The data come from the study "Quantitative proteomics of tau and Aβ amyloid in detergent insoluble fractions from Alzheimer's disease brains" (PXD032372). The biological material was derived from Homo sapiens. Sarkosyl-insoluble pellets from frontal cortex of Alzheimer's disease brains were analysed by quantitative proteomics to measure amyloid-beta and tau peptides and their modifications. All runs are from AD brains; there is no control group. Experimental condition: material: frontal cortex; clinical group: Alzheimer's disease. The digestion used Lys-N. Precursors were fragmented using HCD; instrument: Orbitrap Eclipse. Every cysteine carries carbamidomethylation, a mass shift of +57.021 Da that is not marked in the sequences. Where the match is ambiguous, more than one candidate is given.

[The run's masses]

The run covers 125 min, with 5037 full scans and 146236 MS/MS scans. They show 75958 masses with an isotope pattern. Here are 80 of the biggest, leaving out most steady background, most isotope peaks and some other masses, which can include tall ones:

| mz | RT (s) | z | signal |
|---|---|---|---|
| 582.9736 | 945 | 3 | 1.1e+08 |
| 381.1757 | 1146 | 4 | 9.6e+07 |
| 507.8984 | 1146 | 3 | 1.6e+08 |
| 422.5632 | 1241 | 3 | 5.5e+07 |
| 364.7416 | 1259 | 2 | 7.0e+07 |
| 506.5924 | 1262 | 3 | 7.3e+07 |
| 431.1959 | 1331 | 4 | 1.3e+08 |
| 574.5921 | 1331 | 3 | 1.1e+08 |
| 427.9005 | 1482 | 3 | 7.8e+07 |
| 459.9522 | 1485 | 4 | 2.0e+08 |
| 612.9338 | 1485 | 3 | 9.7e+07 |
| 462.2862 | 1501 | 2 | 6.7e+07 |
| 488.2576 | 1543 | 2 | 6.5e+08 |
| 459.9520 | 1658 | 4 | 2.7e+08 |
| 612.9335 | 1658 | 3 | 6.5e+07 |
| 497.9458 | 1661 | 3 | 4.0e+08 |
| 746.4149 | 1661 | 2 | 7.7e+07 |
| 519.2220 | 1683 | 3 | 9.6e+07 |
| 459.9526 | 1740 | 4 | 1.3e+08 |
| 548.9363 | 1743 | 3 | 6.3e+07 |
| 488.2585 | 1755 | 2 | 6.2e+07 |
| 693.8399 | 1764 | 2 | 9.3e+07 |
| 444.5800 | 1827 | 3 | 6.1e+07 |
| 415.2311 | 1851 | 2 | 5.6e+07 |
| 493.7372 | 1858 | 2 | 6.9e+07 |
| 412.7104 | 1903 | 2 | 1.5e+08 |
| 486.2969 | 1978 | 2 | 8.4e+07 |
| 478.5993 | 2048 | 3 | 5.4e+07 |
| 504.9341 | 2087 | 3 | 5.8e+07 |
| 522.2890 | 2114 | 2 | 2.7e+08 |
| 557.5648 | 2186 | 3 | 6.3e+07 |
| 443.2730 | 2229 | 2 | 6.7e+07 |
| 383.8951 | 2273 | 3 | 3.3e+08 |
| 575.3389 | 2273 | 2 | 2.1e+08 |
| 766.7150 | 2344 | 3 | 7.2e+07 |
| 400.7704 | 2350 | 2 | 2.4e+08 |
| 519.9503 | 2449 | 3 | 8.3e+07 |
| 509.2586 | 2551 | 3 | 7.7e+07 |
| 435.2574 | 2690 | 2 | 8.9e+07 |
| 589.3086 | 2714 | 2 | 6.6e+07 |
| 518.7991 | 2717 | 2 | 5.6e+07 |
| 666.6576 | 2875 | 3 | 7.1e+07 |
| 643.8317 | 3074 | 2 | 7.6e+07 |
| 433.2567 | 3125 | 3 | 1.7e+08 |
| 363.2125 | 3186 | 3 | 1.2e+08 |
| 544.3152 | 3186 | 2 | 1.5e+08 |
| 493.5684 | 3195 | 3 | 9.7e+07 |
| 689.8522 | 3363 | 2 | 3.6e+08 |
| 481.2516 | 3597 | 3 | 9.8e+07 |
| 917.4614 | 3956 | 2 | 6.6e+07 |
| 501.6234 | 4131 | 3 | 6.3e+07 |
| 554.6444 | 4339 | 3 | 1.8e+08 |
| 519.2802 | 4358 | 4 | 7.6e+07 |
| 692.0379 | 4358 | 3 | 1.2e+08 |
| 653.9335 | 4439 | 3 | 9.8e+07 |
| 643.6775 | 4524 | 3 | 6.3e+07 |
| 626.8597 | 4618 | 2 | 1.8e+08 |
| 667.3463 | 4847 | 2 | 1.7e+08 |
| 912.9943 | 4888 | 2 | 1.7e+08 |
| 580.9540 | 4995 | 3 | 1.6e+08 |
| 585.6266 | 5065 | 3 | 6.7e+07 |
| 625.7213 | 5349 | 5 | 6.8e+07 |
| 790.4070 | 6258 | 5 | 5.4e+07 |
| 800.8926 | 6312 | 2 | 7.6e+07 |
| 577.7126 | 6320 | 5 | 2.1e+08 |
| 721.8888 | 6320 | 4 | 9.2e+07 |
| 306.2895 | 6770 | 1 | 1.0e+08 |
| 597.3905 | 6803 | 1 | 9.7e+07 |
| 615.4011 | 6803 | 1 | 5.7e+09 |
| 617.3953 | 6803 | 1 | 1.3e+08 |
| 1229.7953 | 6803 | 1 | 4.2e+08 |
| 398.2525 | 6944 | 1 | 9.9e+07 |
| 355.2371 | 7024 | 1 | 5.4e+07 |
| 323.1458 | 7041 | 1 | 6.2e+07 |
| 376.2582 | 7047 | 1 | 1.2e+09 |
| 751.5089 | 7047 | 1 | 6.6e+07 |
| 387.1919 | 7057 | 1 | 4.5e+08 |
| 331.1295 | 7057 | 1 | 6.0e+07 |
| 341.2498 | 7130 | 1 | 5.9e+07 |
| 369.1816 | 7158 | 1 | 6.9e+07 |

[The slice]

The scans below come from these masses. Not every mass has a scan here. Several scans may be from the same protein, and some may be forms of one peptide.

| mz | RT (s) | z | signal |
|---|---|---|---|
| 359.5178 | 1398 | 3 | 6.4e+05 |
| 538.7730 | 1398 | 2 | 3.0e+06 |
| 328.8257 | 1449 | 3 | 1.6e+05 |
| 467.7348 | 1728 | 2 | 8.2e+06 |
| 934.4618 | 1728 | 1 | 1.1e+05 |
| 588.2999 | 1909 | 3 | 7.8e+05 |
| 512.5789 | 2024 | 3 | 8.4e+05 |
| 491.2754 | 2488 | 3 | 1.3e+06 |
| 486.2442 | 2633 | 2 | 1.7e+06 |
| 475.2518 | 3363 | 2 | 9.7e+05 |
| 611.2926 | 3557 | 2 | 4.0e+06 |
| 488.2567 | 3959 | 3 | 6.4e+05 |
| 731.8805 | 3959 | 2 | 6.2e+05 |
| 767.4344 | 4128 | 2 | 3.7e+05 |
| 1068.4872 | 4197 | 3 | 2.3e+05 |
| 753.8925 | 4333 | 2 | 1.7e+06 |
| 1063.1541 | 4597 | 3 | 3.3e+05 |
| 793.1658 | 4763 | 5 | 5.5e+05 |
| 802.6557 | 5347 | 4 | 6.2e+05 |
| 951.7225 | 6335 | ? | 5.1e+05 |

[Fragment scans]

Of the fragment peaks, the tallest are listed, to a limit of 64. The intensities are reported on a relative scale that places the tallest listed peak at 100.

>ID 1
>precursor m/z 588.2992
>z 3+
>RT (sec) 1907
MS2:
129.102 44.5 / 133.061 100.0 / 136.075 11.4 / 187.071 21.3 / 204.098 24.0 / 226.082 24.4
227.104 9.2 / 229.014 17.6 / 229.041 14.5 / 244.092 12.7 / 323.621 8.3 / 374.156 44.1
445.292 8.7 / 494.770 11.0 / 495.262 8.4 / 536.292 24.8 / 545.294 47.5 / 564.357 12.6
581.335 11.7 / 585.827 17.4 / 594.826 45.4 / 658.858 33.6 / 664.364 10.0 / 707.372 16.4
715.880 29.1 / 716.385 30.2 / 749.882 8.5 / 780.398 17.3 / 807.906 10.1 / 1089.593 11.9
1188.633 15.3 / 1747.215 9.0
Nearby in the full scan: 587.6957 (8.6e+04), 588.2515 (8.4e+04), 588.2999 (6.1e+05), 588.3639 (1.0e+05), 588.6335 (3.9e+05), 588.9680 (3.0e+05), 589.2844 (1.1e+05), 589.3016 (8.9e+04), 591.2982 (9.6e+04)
Best candidate: KVKAHYGGFTVQNEAN
Confidence: near certain
Runners-up: none in contention
Protein: Fibrinogen beta chain (FGB, P02675)
Annotated peaks: 133.061 [y1] | 545.294 [b10²⁺] | 594.826 [b11²⁺] | 658.858 [b12²⁺] | 716.385 [b13²⁺+i] | 715.880 [b13²⁺] | 536.292 [b10-H2O²⁺] | 226.082 [int(NE-H2O)] | 204.098 [y2] | 187.071 [y2-NH3] | 585.827 [b11-H2O²⁺] | 780.398 [b14²⁺] | 707.372 [b13-NH3²⁺] | 1188.633 [b11] | 244.092 [int(NE)] | 564.357 [b5] | 1089.593 [b10] | 136.075 [imm(Y)] | 494.770 [b9²⁺]

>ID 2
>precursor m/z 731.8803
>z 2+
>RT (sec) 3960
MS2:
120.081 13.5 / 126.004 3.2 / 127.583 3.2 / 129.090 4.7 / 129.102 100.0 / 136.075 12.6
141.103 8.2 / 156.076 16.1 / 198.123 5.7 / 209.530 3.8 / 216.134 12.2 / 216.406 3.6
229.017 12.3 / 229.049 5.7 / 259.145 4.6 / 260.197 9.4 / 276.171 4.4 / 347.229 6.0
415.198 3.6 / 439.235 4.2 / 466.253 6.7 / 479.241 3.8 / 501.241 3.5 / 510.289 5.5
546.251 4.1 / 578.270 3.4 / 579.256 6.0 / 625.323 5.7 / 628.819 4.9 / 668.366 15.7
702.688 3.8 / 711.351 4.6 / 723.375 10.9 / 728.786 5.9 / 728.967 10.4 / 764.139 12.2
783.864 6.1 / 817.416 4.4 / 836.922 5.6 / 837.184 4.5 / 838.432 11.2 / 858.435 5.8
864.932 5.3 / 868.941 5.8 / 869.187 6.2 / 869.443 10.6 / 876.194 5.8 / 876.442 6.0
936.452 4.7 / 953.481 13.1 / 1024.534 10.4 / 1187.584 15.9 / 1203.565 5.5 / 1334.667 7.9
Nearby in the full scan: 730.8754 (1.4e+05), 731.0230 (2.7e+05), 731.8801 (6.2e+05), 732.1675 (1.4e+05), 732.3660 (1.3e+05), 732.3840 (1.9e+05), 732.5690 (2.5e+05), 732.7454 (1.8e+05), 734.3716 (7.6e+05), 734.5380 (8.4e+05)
Best candidate: KFYSVNVDYSKL
Confidence: near certain
Runners-up: none in contention
Protein: Cytochrome c oxidase subunit NDUFA4 (NDUFA4, O00483)
Annotated peaks: 1187.584 [y10] | 120.081 [imm(F)] | 953.481 [b8] | 136.075 [imm(Y)] | 838.432 [b7] | 723.375 [precursor-NH3²⁺] | 1024.534 [y9] | 260.197 [y2] | 1334.667 [y11] | 347.229 [y3] | 625.323 [b5] | 1203.565 [b10] | 510.289 [y4] | 936.452 [b8-NH3] | 259.145 [b2-NH3] | 276.171 [b2] | 439.235 [b3]

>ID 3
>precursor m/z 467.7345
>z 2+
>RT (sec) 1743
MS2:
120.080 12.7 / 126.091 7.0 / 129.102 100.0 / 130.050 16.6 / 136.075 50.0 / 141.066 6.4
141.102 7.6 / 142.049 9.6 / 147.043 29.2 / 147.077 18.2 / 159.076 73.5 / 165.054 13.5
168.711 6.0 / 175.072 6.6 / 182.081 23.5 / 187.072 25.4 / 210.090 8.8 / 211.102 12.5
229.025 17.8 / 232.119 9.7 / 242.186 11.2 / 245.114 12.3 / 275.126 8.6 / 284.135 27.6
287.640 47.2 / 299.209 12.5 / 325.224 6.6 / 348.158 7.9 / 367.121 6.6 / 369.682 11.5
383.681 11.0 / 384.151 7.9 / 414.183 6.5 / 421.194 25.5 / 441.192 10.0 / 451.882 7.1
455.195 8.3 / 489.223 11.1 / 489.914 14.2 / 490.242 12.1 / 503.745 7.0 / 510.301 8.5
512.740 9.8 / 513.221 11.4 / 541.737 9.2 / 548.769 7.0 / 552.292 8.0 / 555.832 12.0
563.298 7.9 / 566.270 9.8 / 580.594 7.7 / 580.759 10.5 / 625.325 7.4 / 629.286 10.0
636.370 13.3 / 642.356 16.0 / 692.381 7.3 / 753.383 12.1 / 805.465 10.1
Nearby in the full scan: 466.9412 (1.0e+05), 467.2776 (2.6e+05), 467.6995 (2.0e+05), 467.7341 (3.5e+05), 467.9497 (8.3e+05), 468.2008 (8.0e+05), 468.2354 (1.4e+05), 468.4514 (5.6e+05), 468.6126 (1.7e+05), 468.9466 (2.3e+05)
Best candidate: KLGPNDQY
Confidence: very likely
Runners-up: none in contention
Protein: Cytochrome c oxidase subunit NDUFA4 (NDUFA4, O00483)
Annotated peaks: 136.075 [imm(Y)] | 182.081 [y1] | 299.209 [b3] | 753.383 [b7] | 242.186 [b2] | 510.301 [b5] | 625.325 [b6]

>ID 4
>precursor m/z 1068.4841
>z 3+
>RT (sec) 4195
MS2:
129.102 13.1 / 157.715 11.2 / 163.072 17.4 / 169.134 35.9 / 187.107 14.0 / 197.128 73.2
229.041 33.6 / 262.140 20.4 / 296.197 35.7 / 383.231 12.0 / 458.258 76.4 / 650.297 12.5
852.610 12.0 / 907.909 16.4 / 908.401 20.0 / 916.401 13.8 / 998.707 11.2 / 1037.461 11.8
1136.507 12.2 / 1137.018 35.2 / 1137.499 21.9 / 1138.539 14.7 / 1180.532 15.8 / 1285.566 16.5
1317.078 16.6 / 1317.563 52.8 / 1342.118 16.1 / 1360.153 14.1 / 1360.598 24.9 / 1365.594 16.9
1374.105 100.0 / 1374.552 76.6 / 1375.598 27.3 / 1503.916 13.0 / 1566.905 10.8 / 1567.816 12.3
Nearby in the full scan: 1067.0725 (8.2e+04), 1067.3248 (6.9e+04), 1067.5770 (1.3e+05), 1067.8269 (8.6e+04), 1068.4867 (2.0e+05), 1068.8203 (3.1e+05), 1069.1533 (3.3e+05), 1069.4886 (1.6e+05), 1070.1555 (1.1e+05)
Best candidate: KLESDVSAQM(+15.99)EYCRTPCTVSCNIPVVSG
Confidence: toss-up
Runners-up: none in contention
Protein: Fibrinogen beta chain (FGB, P02675), if the peptide is right
Annotated peaks: 458.258 [b4] | 262.140 [y3] | 163.072 [y2] | 907.909 [b15²⁺] | 1136.507 [b19²⁺]

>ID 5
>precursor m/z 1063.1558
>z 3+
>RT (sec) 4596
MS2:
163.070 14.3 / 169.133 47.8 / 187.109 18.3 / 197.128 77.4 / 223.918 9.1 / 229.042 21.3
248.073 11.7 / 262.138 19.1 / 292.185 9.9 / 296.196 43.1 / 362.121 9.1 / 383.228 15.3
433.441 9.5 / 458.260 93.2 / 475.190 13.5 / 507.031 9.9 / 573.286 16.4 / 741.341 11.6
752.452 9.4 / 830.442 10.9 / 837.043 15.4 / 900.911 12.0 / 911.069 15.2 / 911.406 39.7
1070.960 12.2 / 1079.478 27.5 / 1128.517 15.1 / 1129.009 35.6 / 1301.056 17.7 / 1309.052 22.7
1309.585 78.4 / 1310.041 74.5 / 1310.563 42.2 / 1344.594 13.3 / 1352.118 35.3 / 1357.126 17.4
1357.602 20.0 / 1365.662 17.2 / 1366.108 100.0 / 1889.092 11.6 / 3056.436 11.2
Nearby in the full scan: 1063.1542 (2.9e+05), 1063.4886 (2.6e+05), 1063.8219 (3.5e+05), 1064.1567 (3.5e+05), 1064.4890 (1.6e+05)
Best candidate: KLESDVSAQMEYCRTPCTVSCNIPVVSG
Confidence: very likely
Runners-up: none in contention
Protein: Fibrinogen beta chain (FGB, P02675)
Annotated peaks: 458.260 [b4] | 1129.009 [b19²⁺+i] | 1309.052 [b22²⁺] | 262.138 [y3] | 573.286 [b5] | 1128.517 [b19²⁺] | 163.070 [y2] | 830.442 [b8]

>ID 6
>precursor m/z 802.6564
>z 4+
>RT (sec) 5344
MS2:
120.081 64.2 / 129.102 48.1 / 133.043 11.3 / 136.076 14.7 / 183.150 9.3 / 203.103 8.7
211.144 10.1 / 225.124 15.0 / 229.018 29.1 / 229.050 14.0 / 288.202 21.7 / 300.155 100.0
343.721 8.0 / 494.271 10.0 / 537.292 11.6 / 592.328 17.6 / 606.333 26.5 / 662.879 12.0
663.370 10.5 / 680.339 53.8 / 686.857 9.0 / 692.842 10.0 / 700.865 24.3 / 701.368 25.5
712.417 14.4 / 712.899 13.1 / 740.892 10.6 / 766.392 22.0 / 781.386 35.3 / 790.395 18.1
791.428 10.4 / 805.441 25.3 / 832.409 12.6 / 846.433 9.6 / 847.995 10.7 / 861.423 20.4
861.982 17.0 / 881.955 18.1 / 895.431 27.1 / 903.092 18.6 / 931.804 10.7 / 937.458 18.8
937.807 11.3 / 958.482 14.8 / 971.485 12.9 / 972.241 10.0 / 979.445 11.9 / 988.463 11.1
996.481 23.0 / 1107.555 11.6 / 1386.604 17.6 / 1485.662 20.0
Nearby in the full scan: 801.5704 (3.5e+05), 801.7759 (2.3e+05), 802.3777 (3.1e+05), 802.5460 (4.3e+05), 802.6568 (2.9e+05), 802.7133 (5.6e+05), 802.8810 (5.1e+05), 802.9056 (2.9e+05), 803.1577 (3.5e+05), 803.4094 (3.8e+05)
Best candidate: (+42.01)-SIGVPIKVLHEAEGHIVTCETNTGEVYRG
Confidence: very likely
Runners-up: none in contention
Protein: Small nuclear ribonucleoprotein Sm D3 (SNRPD3, P62318)
Annotated peaks: 300.155 [b3] | 680.339 [y6] | 781.386 [y7] | 895.431 [y8] | 805.441 [b15²⁺] | 996.481 [y9] | 1485.662 [y13] | 1386.604 [y12] | 861.982 [b16²⁺] | 225.124 [b2-H2O] | 136.076 [imm(Y)] | 979.445 [y9-NH3] | 537.292 [b15³⁺] | 133.043 [imm(C(cam))] | 988.463 [y18-NH3²⁺] | 494.271 [y4]

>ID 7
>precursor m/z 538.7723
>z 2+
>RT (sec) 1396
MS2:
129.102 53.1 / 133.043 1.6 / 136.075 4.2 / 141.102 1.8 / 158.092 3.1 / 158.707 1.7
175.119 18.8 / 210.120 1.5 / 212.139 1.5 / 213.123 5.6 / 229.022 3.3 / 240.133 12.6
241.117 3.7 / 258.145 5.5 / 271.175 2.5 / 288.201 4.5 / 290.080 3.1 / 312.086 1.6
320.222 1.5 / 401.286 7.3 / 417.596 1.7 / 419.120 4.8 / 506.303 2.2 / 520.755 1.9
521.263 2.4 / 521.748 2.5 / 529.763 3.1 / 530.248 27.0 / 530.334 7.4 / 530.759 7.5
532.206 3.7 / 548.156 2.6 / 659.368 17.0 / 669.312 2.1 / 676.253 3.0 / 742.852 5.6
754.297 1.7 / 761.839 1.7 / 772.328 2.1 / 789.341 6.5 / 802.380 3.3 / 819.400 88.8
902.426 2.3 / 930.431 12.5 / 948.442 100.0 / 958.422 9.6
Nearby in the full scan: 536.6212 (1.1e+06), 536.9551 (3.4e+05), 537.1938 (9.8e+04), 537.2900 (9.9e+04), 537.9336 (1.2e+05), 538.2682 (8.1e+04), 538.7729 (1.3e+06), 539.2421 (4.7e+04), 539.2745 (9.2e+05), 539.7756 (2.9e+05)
Best candidate: KECEEIIR
Confidence: near certain
Runners-up: none in contention
Protein: Fibrinogen beta chain (FGB, P02675)
Annotated peaks: 948.442 [y7] | 819.400 [y6] | 175.119 [y1] | 659.368 [y5] | 240.133 [b2-H2O] | 930.431 [y7-H2O] | 530.334 [y4] | 401.286 [y3] | 789.341 [b6] | 258.145 [b2] | 419.120 [int(ECE)] | 288.201 [y2] | 532.206 [int(CEEI)] | 241.117 [b2-NH3] | 802.380 [y6-NH3] | 158.092 [y1-NH3] | 529.763 [precursor-H2O²⁺] | 290.080 [int(EC)] | 676.253 [b5] | 271.175 [y2-NH3] | 902.426 [b7] | 133.043 [imm(C(cam))]

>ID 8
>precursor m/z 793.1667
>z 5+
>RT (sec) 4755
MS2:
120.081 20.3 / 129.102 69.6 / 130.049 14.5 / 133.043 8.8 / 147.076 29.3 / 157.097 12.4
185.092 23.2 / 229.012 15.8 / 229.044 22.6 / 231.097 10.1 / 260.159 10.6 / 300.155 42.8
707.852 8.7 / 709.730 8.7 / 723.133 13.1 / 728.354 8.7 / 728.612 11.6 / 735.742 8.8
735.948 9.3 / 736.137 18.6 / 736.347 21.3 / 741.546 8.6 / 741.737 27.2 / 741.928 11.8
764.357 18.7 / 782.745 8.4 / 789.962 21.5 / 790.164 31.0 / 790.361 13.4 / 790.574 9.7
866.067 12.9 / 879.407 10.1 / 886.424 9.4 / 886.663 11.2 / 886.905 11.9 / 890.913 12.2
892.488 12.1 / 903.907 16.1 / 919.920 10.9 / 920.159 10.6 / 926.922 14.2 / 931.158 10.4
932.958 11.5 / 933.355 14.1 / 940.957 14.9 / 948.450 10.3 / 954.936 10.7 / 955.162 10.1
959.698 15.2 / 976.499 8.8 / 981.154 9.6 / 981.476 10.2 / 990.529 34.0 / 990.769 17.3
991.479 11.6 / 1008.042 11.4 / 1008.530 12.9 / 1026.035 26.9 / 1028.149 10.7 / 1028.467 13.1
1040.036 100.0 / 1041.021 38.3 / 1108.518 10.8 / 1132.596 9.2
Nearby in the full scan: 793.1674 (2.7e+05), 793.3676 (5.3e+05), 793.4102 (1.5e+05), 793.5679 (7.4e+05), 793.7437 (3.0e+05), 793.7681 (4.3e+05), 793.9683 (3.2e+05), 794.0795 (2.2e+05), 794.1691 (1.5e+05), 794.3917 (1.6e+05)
Best candidate: KLTETCFLDCVKDFTTREVKPEETTCSEHCLQ
Confidence: toss-up
Runners-up: none in contention
Protein: Mitochondrial import inner membrane translocase subunit Tim9 (TIMM9, Q9Y5J7), if the peptide is right
Annotated peaks: 147.076 [y1] | 120.081 [imm(F)] | 130.049 [y1-NH3] | 933.355 [y7] | 1108.518 [b9] | 1028.149 [y25³⁺] | 260.159 [y2] | 879.407 [b14²⁺] | 133.043 [imm(C(cam))] | 976.499 [b8-NH3]

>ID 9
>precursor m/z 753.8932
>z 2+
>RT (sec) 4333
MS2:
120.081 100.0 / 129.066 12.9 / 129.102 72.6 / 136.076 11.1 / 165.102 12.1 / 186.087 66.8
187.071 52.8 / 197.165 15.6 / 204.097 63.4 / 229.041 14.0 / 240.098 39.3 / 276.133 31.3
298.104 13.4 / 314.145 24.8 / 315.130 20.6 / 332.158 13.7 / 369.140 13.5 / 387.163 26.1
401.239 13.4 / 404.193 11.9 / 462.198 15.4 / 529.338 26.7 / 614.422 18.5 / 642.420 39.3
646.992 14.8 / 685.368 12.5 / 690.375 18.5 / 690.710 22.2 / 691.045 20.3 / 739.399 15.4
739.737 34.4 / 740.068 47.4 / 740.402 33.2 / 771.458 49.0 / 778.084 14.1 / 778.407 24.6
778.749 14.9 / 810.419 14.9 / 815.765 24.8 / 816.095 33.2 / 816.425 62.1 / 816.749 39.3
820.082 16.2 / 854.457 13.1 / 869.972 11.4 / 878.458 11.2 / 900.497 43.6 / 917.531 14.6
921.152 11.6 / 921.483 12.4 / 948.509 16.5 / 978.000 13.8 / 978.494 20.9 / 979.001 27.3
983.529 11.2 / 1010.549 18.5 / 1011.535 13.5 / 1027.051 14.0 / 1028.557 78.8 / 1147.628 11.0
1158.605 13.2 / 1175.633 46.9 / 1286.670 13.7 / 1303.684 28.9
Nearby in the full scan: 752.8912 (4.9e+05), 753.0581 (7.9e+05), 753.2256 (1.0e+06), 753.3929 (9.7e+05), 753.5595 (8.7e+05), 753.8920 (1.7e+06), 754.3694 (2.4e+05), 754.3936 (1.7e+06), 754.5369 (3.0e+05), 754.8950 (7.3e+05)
Best candidate: KISSLLEEQFQQG
Confidence: near certain
Runners-up: none in contention
Protein: Small ribosomal subunit protein eS8 (RPS8, P62241)
Annotated peaks: 120.081 [imm(F)] | 1028.557 [b9] | 186.087 [y2-H2O] | 204.097 [y2] | 187.071 [y2-NH3] | 771.458 [b7] | 1175.633 [b10] | 900.497 [b8] | 642.420 [b6] | 1303.684 [b11] | 529.338 [b5] | 314.145 [y3-H2O] | 315.130 [y3-NH3] | 614.422 [a6] | 1010.549 [b9-H2O] | 462.198 [y4-NH3] | 1286.670 [b11-NH3] | 332.158 [y3] | 1011.535 [b9-NH3] | 401.239 [int(ISSL)] | 1158.605 [b10-NH3] | 404.193 [int(QFQ)] | 1147.628 [a10]

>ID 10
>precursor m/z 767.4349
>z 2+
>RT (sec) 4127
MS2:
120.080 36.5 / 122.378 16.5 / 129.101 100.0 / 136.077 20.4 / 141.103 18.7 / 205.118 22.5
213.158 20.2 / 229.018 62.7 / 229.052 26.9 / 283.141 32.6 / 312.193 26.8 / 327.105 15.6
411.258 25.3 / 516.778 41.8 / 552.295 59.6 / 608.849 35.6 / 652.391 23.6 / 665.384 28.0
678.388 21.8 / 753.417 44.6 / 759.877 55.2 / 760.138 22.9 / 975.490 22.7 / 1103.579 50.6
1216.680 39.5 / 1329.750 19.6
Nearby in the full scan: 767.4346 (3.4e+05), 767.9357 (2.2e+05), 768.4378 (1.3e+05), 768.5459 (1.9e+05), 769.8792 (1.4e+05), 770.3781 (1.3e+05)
Best candidate: KVPAPGQPGEAALLVS
Confidence: very likely
Runners-up: none in contention
Protein: Carnosine synthase 1 (CARNS1, A5YM72)
Annotated peaks: 552.295 [b12²⁺] | 1103.579 [b12] | 516.778 [b11²⁺] | 1216.680 [b13] | 608.849 [b13²⁺] | 283.141 [int(PGQ)] | 665.384 [b14²⁺] | 205.118 [y2] | 678.388 [b7] | 1329.750 [b14]

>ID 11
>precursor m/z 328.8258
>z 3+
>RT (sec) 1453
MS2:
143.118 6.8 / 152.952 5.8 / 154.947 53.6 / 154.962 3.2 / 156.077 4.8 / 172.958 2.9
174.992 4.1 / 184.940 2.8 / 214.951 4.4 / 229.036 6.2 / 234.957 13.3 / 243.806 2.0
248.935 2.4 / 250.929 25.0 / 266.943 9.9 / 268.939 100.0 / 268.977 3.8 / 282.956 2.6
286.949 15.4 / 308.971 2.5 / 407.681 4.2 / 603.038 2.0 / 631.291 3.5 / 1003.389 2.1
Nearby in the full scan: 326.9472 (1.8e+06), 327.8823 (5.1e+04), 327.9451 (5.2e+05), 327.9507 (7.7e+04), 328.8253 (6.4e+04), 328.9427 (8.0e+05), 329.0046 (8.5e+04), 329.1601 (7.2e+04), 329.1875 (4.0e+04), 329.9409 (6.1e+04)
Best candidate: GISRDNWH
Confidence: very likely
Runners-up: none in contention
Protein: Small ribosomal subunit protein eS8 (RPS8, P62241)
Annotated peaks: 143.118 [a2] | 156.077 [y1] | 407.681 [y6²⁺]

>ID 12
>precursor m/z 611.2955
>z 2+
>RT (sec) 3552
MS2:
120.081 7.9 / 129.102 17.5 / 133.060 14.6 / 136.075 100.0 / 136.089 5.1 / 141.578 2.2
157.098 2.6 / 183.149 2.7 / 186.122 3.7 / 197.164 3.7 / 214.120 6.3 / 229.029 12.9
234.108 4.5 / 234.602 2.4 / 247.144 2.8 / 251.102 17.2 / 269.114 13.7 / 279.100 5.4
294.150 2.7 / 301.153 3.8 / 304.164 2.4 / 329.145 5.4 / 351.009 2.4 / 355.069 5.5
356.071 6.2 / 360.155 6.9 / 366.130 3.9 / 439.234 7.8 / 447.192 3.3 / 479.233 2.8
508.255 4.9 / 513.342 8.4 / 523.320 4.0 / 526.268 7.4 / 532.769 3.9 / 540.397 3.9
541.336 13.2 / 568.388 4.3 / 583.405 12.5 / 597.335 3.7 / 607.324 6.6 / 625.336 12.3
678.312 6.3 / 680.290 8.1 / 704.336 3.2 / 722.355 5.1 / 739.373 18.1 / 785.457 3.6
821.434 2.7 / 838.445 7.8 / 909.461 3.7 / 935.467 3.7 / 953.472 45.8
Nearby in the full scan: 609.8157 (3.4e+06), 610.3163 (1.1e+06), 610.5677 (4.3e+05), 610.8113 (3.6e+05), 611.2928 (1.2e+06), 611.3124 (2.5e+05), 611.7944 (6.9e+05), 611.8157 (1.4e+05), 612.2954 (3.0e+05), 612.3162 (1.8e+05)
Compared with scan 2, the neutral mass is about 241.17 Da lighter. Recurring here: that scan's b3, b5, b7 and b8. Shifted by that mass: that scan's y4 to 269.114 (y2 here).
Best candidate: KFYSVNVDYS
Confidence: very likely
Runners-up: none in contention
Protein: Cytochrome c oxidase subunit NDUFA4 (NDUFA4, O00483)
Annotated peaks: 136.075 [imm(Y)] | 953.472 [b8] | 739.373 [b6] | 251.102 [y2-H2O] | 269.114 [y2] | 625.336 [b5] | 120.081 [imm(F)] | 838.445 [b7] | 439.234 [b3] | 526.268 [b4] | 607.324 [b5-H2O] | 678.312 [y6-H2O] | 214.120 [int(VN)] | 279.100 [int(DY)] | 329.145 [int(NVD)] | 722.355 [b6-NH3] | 508.255 [b4-H2O] | 366.130 [y3-H2O] | 301.153 [int(SVN)] | 186.122 [int(VN-CO)] | 597.335 [a5] | 935.467 [b8-H2O] | 304.164 [b5-H2O²⁺]

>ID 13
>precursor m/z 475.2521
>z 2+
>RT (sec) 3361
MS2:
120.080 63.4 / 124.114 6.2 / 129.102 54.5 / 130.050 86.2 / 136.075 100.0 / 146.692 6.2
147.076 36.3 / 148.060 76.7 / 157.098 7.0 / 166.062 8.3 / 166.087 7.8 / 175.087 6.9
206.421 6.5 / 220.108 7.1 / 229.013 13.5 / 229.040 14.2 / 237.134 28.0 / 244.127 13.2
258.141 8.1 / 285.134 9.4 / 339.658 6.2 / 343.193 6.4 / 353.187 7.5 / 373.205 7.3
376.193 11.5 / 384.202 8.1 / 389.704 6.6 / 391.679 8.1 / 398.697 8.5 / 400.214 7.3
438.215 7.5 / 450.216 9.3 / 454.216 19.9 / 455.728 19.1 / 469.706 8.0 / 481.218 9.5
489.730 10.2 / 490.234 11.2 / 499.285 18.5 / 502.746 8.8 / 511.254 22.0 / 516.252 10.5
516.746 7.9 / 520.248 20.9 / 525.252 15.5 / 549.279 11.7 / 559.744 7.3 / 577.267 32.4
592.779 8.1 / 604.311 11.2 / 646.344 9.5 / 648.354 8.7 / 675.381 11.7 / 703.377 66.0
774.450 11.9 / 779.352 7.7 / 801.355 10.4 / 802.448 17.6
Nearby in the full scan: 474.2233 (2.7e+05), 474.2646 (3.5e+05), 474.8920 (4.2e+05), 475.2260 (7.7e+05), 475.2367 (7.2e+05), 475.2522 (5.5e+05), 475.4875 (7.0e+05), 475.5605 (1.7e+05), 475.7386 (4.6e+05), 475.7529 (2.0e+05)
Best candidate: KDGVVFGVE
Confidence: near certain
Runners-up: none in contention
Protein: Proteasome subunit alpha type-3 (PSMA3, P25788)
Annotated peaks: 130.050 [y1-H2O] | 148.060 [y1] | 703.377 [b7] | 120.080 [imm(F)] | 499.285 [b5] | 802.448 [b8] | 244.127 [b2] | 774.450 [a8] | 675.381 [a7] | 646.344 [b6] | 400.214 [b4] | 343.193 [b7-H2O²⁺]

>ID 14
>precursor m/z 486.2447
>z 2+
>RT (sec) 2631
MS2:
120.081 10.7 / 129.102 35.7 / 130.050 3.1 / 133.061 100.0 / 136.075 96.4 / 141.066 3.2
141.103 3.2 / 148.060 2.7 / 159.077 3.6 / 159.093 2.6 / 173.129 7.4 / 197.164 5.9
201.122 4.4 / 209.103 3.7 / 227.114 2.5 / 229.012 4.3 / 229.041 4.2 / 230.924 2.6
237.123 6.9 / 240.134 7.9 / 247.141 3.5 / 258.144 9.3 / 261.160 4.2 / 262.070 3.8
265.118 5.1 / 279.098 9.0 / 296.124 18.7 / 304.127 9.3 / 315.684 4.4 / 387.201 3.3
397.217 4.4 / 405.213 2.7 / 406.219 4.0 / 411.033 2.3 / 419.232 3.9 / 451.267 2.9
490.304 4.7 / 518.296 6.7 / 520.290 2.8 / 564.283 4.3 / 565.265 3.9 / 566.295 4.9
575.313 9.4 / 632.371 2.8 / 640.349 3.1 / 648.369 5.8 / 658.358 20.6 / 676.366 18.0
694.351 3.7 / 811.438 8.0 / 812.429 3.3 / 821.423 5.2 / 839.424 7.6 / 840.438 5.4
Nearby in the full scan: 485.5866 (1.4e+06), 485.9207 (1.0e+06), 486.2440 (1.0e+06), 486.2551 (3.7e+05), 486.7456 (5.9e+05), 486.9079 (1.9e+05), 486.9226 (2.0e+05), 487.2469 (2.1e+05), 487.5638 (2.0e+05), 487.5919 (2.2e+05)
Best candidate: KEFLGTYN
Confidence: near certain
Runners-up: none in contention
Protein: Mitochondrial import inner membrane translocase subunit Tim9 (TIMM9, Q9Y5J7)
Annotated peaks: 133.061 [y1] | 136.075 [imm(Y)] | 658.358 [b6-H2O] | 296.124 [y2] | 676.366 [b6] | 120.081 [imm(F)] | 575.313 [b5] | 258.144 [b2] | 279.098 [y2-NH3] | 811.438 [a7] | 240.134 [b2-H2O] | 839.424 [b7] | 237.123 [int(TY-CO)] | 518.296 [b4] | 648.369 [a6] | 821.423 [b7-H2O] | 265.118 [int(TY)] | 490.304 [a4] | 261.160 [int(FL)] | 159.077 [int(GT)] | 387.201 [b3-H2O] | 141.066 [int(GT-H2O)] | 405.213 [b3]

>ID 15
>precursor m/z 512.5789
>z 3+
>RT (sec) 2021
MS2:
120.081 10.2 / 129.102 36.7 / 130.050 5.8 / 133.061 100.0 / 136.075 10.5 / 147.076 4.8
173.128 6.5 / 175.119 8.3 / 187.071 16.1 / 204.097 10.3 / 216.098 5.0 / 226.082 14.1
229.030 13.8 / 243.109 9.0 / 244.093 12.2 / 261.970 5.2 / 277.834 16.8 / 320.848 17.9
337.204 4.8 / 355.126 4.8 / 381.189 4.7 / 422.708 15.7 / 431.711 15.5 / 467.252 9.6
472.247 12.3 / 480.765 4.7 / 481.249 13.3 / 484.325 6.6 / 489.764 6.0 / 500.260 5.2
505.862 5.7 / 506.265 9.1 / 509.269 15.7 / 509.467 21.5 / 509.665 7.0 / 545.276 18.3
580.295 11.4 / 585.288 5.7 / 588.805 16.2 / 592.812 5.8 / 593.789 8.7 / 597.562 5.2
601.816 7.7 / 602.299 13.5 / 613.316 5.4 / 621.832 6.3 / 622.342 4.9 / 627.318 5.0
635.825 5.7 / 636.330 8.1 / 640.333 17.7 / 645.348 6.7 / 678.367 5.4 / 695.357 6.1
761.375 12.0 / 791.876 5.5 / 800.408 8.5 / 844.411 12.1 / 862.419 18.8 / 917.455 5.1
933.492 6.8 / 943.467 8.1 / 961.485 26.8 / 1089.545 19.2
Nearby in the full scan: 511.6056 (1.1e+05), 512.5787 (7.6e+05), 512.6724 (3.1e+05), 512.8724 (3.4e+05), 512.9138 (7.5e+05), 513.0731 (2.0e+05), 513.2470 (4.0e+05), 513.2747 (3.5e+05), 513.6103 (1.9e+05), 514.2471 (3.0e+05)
Relative to scan 1, this peptide measures about 227.16 Da lighter. Shared peaks include that scan's y1 and y2. Moved by the same mass, divided by the ion's charge: scan 1's b9²⁺ to 381.189 (b7²⁺ here), b10 to 862.419 (b8 here), b10²⁺ to 431.711 (b8²⁺ here), b11 to 961.485 (b9 here), b11²⁺ to 481.249 (b9²⁺ here).
Best candidate: KAHYGGFTVQNEAN
Confidence: near certain
Runners-up: none in contention
Protein: Fibrinogen beta chain (FGB, P02675)
Annotated peaks: 133.061 [y1] | 961.485 [b9] | 1089.545 [b10] | 862.419 [b8] | 545.276 [b10²⁺] | 187.071 [y2-NH3] | 422.708 [b8-H2O²⁺] | 431.711 [b8²⁺] | 226.082 [int(NE-H2O)] | 602.299 [b11²⁺] | 481.249 [b9²⁺] | 472.247 [b9-H2O²⁺] | 244.093 [int(NE)] | 844.411 [b8-H2O] | 761.375 [b7] | 136.075 [imm(Y)] | 204.097 [y2] | 120.081 [imm(F)] | 243.109 [int(QN)] | 593.789 [b11-NH3²⁺] | 943.467 [b9-H2O] | 933.492 [a9] | 500.260 [b4] | 216.098 [int(NE-CO)] | 381.189 [b7²⁺]

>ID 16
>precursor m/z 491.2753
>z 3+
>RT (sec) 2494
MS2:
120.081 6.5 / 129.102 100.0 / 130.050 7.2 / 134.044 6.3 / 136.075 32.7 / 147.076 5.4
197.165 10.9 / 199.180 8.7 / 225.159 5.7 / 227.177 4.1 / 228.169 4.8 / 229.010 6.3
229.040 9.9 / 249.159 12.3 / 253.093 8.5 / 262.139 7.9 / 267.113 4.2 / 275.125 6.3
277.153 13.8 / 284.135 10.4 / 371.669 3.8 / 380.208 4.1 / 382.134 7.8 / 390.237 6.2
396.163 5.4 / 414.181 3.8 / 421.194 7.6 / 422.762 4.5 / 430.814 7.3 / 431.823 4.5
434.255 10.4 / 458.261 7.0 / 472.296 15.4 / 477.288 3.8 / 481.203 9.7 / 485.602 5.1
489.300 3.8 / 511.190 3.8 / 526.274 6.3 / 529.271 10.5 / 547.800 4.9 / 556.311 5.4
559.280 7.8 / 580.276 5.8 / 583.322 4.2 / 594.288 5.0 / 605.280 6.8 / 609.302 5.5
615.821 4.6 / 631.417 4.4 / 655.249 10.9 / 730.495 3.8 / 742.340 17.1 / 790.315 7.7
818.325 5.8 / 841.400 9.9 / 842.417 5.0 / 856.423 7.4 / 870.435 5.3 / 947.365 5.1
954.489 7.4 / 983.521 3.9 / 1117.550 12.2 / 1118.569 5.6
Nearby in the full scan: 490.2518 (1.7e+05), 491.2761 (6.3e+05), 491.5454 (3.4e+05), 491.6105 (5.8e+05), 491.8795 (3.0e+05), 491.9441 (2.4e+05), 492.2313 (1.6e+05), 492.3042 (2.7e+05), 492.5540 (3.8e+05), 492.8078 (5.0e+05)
Best candidate: KIIYIVHDEVKD
Confidence: near certain
Runners-up: none in contention
Protein: Proteasome subunit alpha type-3 (PSMA3, P25788)
Annotated peaks: 136.075 [imm(Y)] | 742.340 [y6] | 1117.550 [y9] | 841.400 [y7] | 481.203 [int(VHDE)] | 262.139 [y2] | 382.134 [int(HDE)] | 559.280 [y9²⁺] | 954.489 [y8] | 605.280 [y5] | 134.044 [y1] | 390.237 [int(IIY)] | 225.159 [b2-NH3] | 556.311 [b9²⁺] | 485.602 [precursor-NH3³⁺] | 547.800 [b9-NH3²⁺] | 615.821 [y10²⁺] | 631.417 [b5] | 371.669 [y6²⁺]

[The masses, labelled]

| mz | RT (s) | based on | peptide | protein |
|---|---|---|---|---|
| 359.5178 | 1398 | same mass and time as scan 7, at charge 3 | KECEEIIR | FGB |
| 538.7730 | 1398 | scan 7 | KECEEIIR | FGB |
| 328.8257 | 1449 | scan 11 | GISRDNWH | RPS8 |
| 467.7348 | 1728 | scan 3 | KLGPNDQY | NDUFA4 |
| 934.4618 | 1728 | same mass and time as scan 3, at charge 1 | KLGPNDQY | NDUFA4 |
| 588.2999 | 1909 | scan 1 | KVKAHYGGFTVQNEAN | FGB |
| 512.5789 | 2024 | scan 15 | KAHYGGFTVQNEAN | FGB |
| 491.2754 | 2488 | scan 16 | KIIYIVHDEVKD | PSMA3 |
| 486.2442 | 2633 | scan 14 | KEFLGTYN | TIMM9 |
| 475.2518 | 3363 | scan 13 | KDGVVFGVE | PSMA3 |
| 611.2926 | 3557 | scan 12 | KFYSVNVDYS | NDUFA4 |
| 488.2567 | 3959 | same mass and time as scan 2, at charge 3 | KFYSVNVDYSKL | NDUFA4 |
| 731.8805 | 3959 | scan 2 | KFYSVNVDYSKL | NDUFA4 |
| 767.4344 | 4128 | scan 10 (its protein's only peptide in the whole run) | KVPAPGQPGEAALLVS | CARNS1 (rests on one peptide) |
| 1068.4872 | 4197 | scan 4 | KLESDVSAQM(+15.99)EYCRTPCTVSCNIPVVSG (uncertain) | FGB, if the peptide is right |
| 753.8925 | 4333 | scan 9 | KISSLLEEQFQQG | RPS8 |
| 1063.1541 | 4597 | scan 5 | KLESDVSAQMEYCRTPCTVSCNIPVVSG | FGB |
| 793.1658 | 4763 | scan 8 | KLTETCFLDCVKDFTTREVKPEETTCSEHCLQ (uncertain) | TIMM9, if the peptide is right |
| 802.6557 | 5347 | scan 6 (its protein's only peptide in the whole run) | (+42.01)-SIGVPIKVLHEAEGHIVTCETNTGEVYRG | SNRPD3 (rests on one peptide) |
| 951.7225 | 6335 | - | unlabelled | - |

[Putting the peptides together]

- Scans 1, 5, 7 and 15: 4 peptides of Fibrinogen beta chain (FGB, P02675). These scans cover residues 211-246 and 351-366 of its 491 residues. Scan 4 may belong here too.
- Scans 2, 3 and 12: 3 peptides of Cytochrome c oxidase subunit NDUFA4 (NDUFA4, O00483). These scans cover residues 55-74 of its 81 residues.
- Scans 9 and 11: 2 peptides of Small ribosomal subunit protein eS8 (RPS8, P62241). These scans cover residues 2-9 and 157-169 of its 208 residues.
- Scans 13 and 16: 2 peptides of Proteasome subunit alpha type-3 (PSMA3, P25788). These scans cover residues 43-51 and 196-207 of its 255 residues.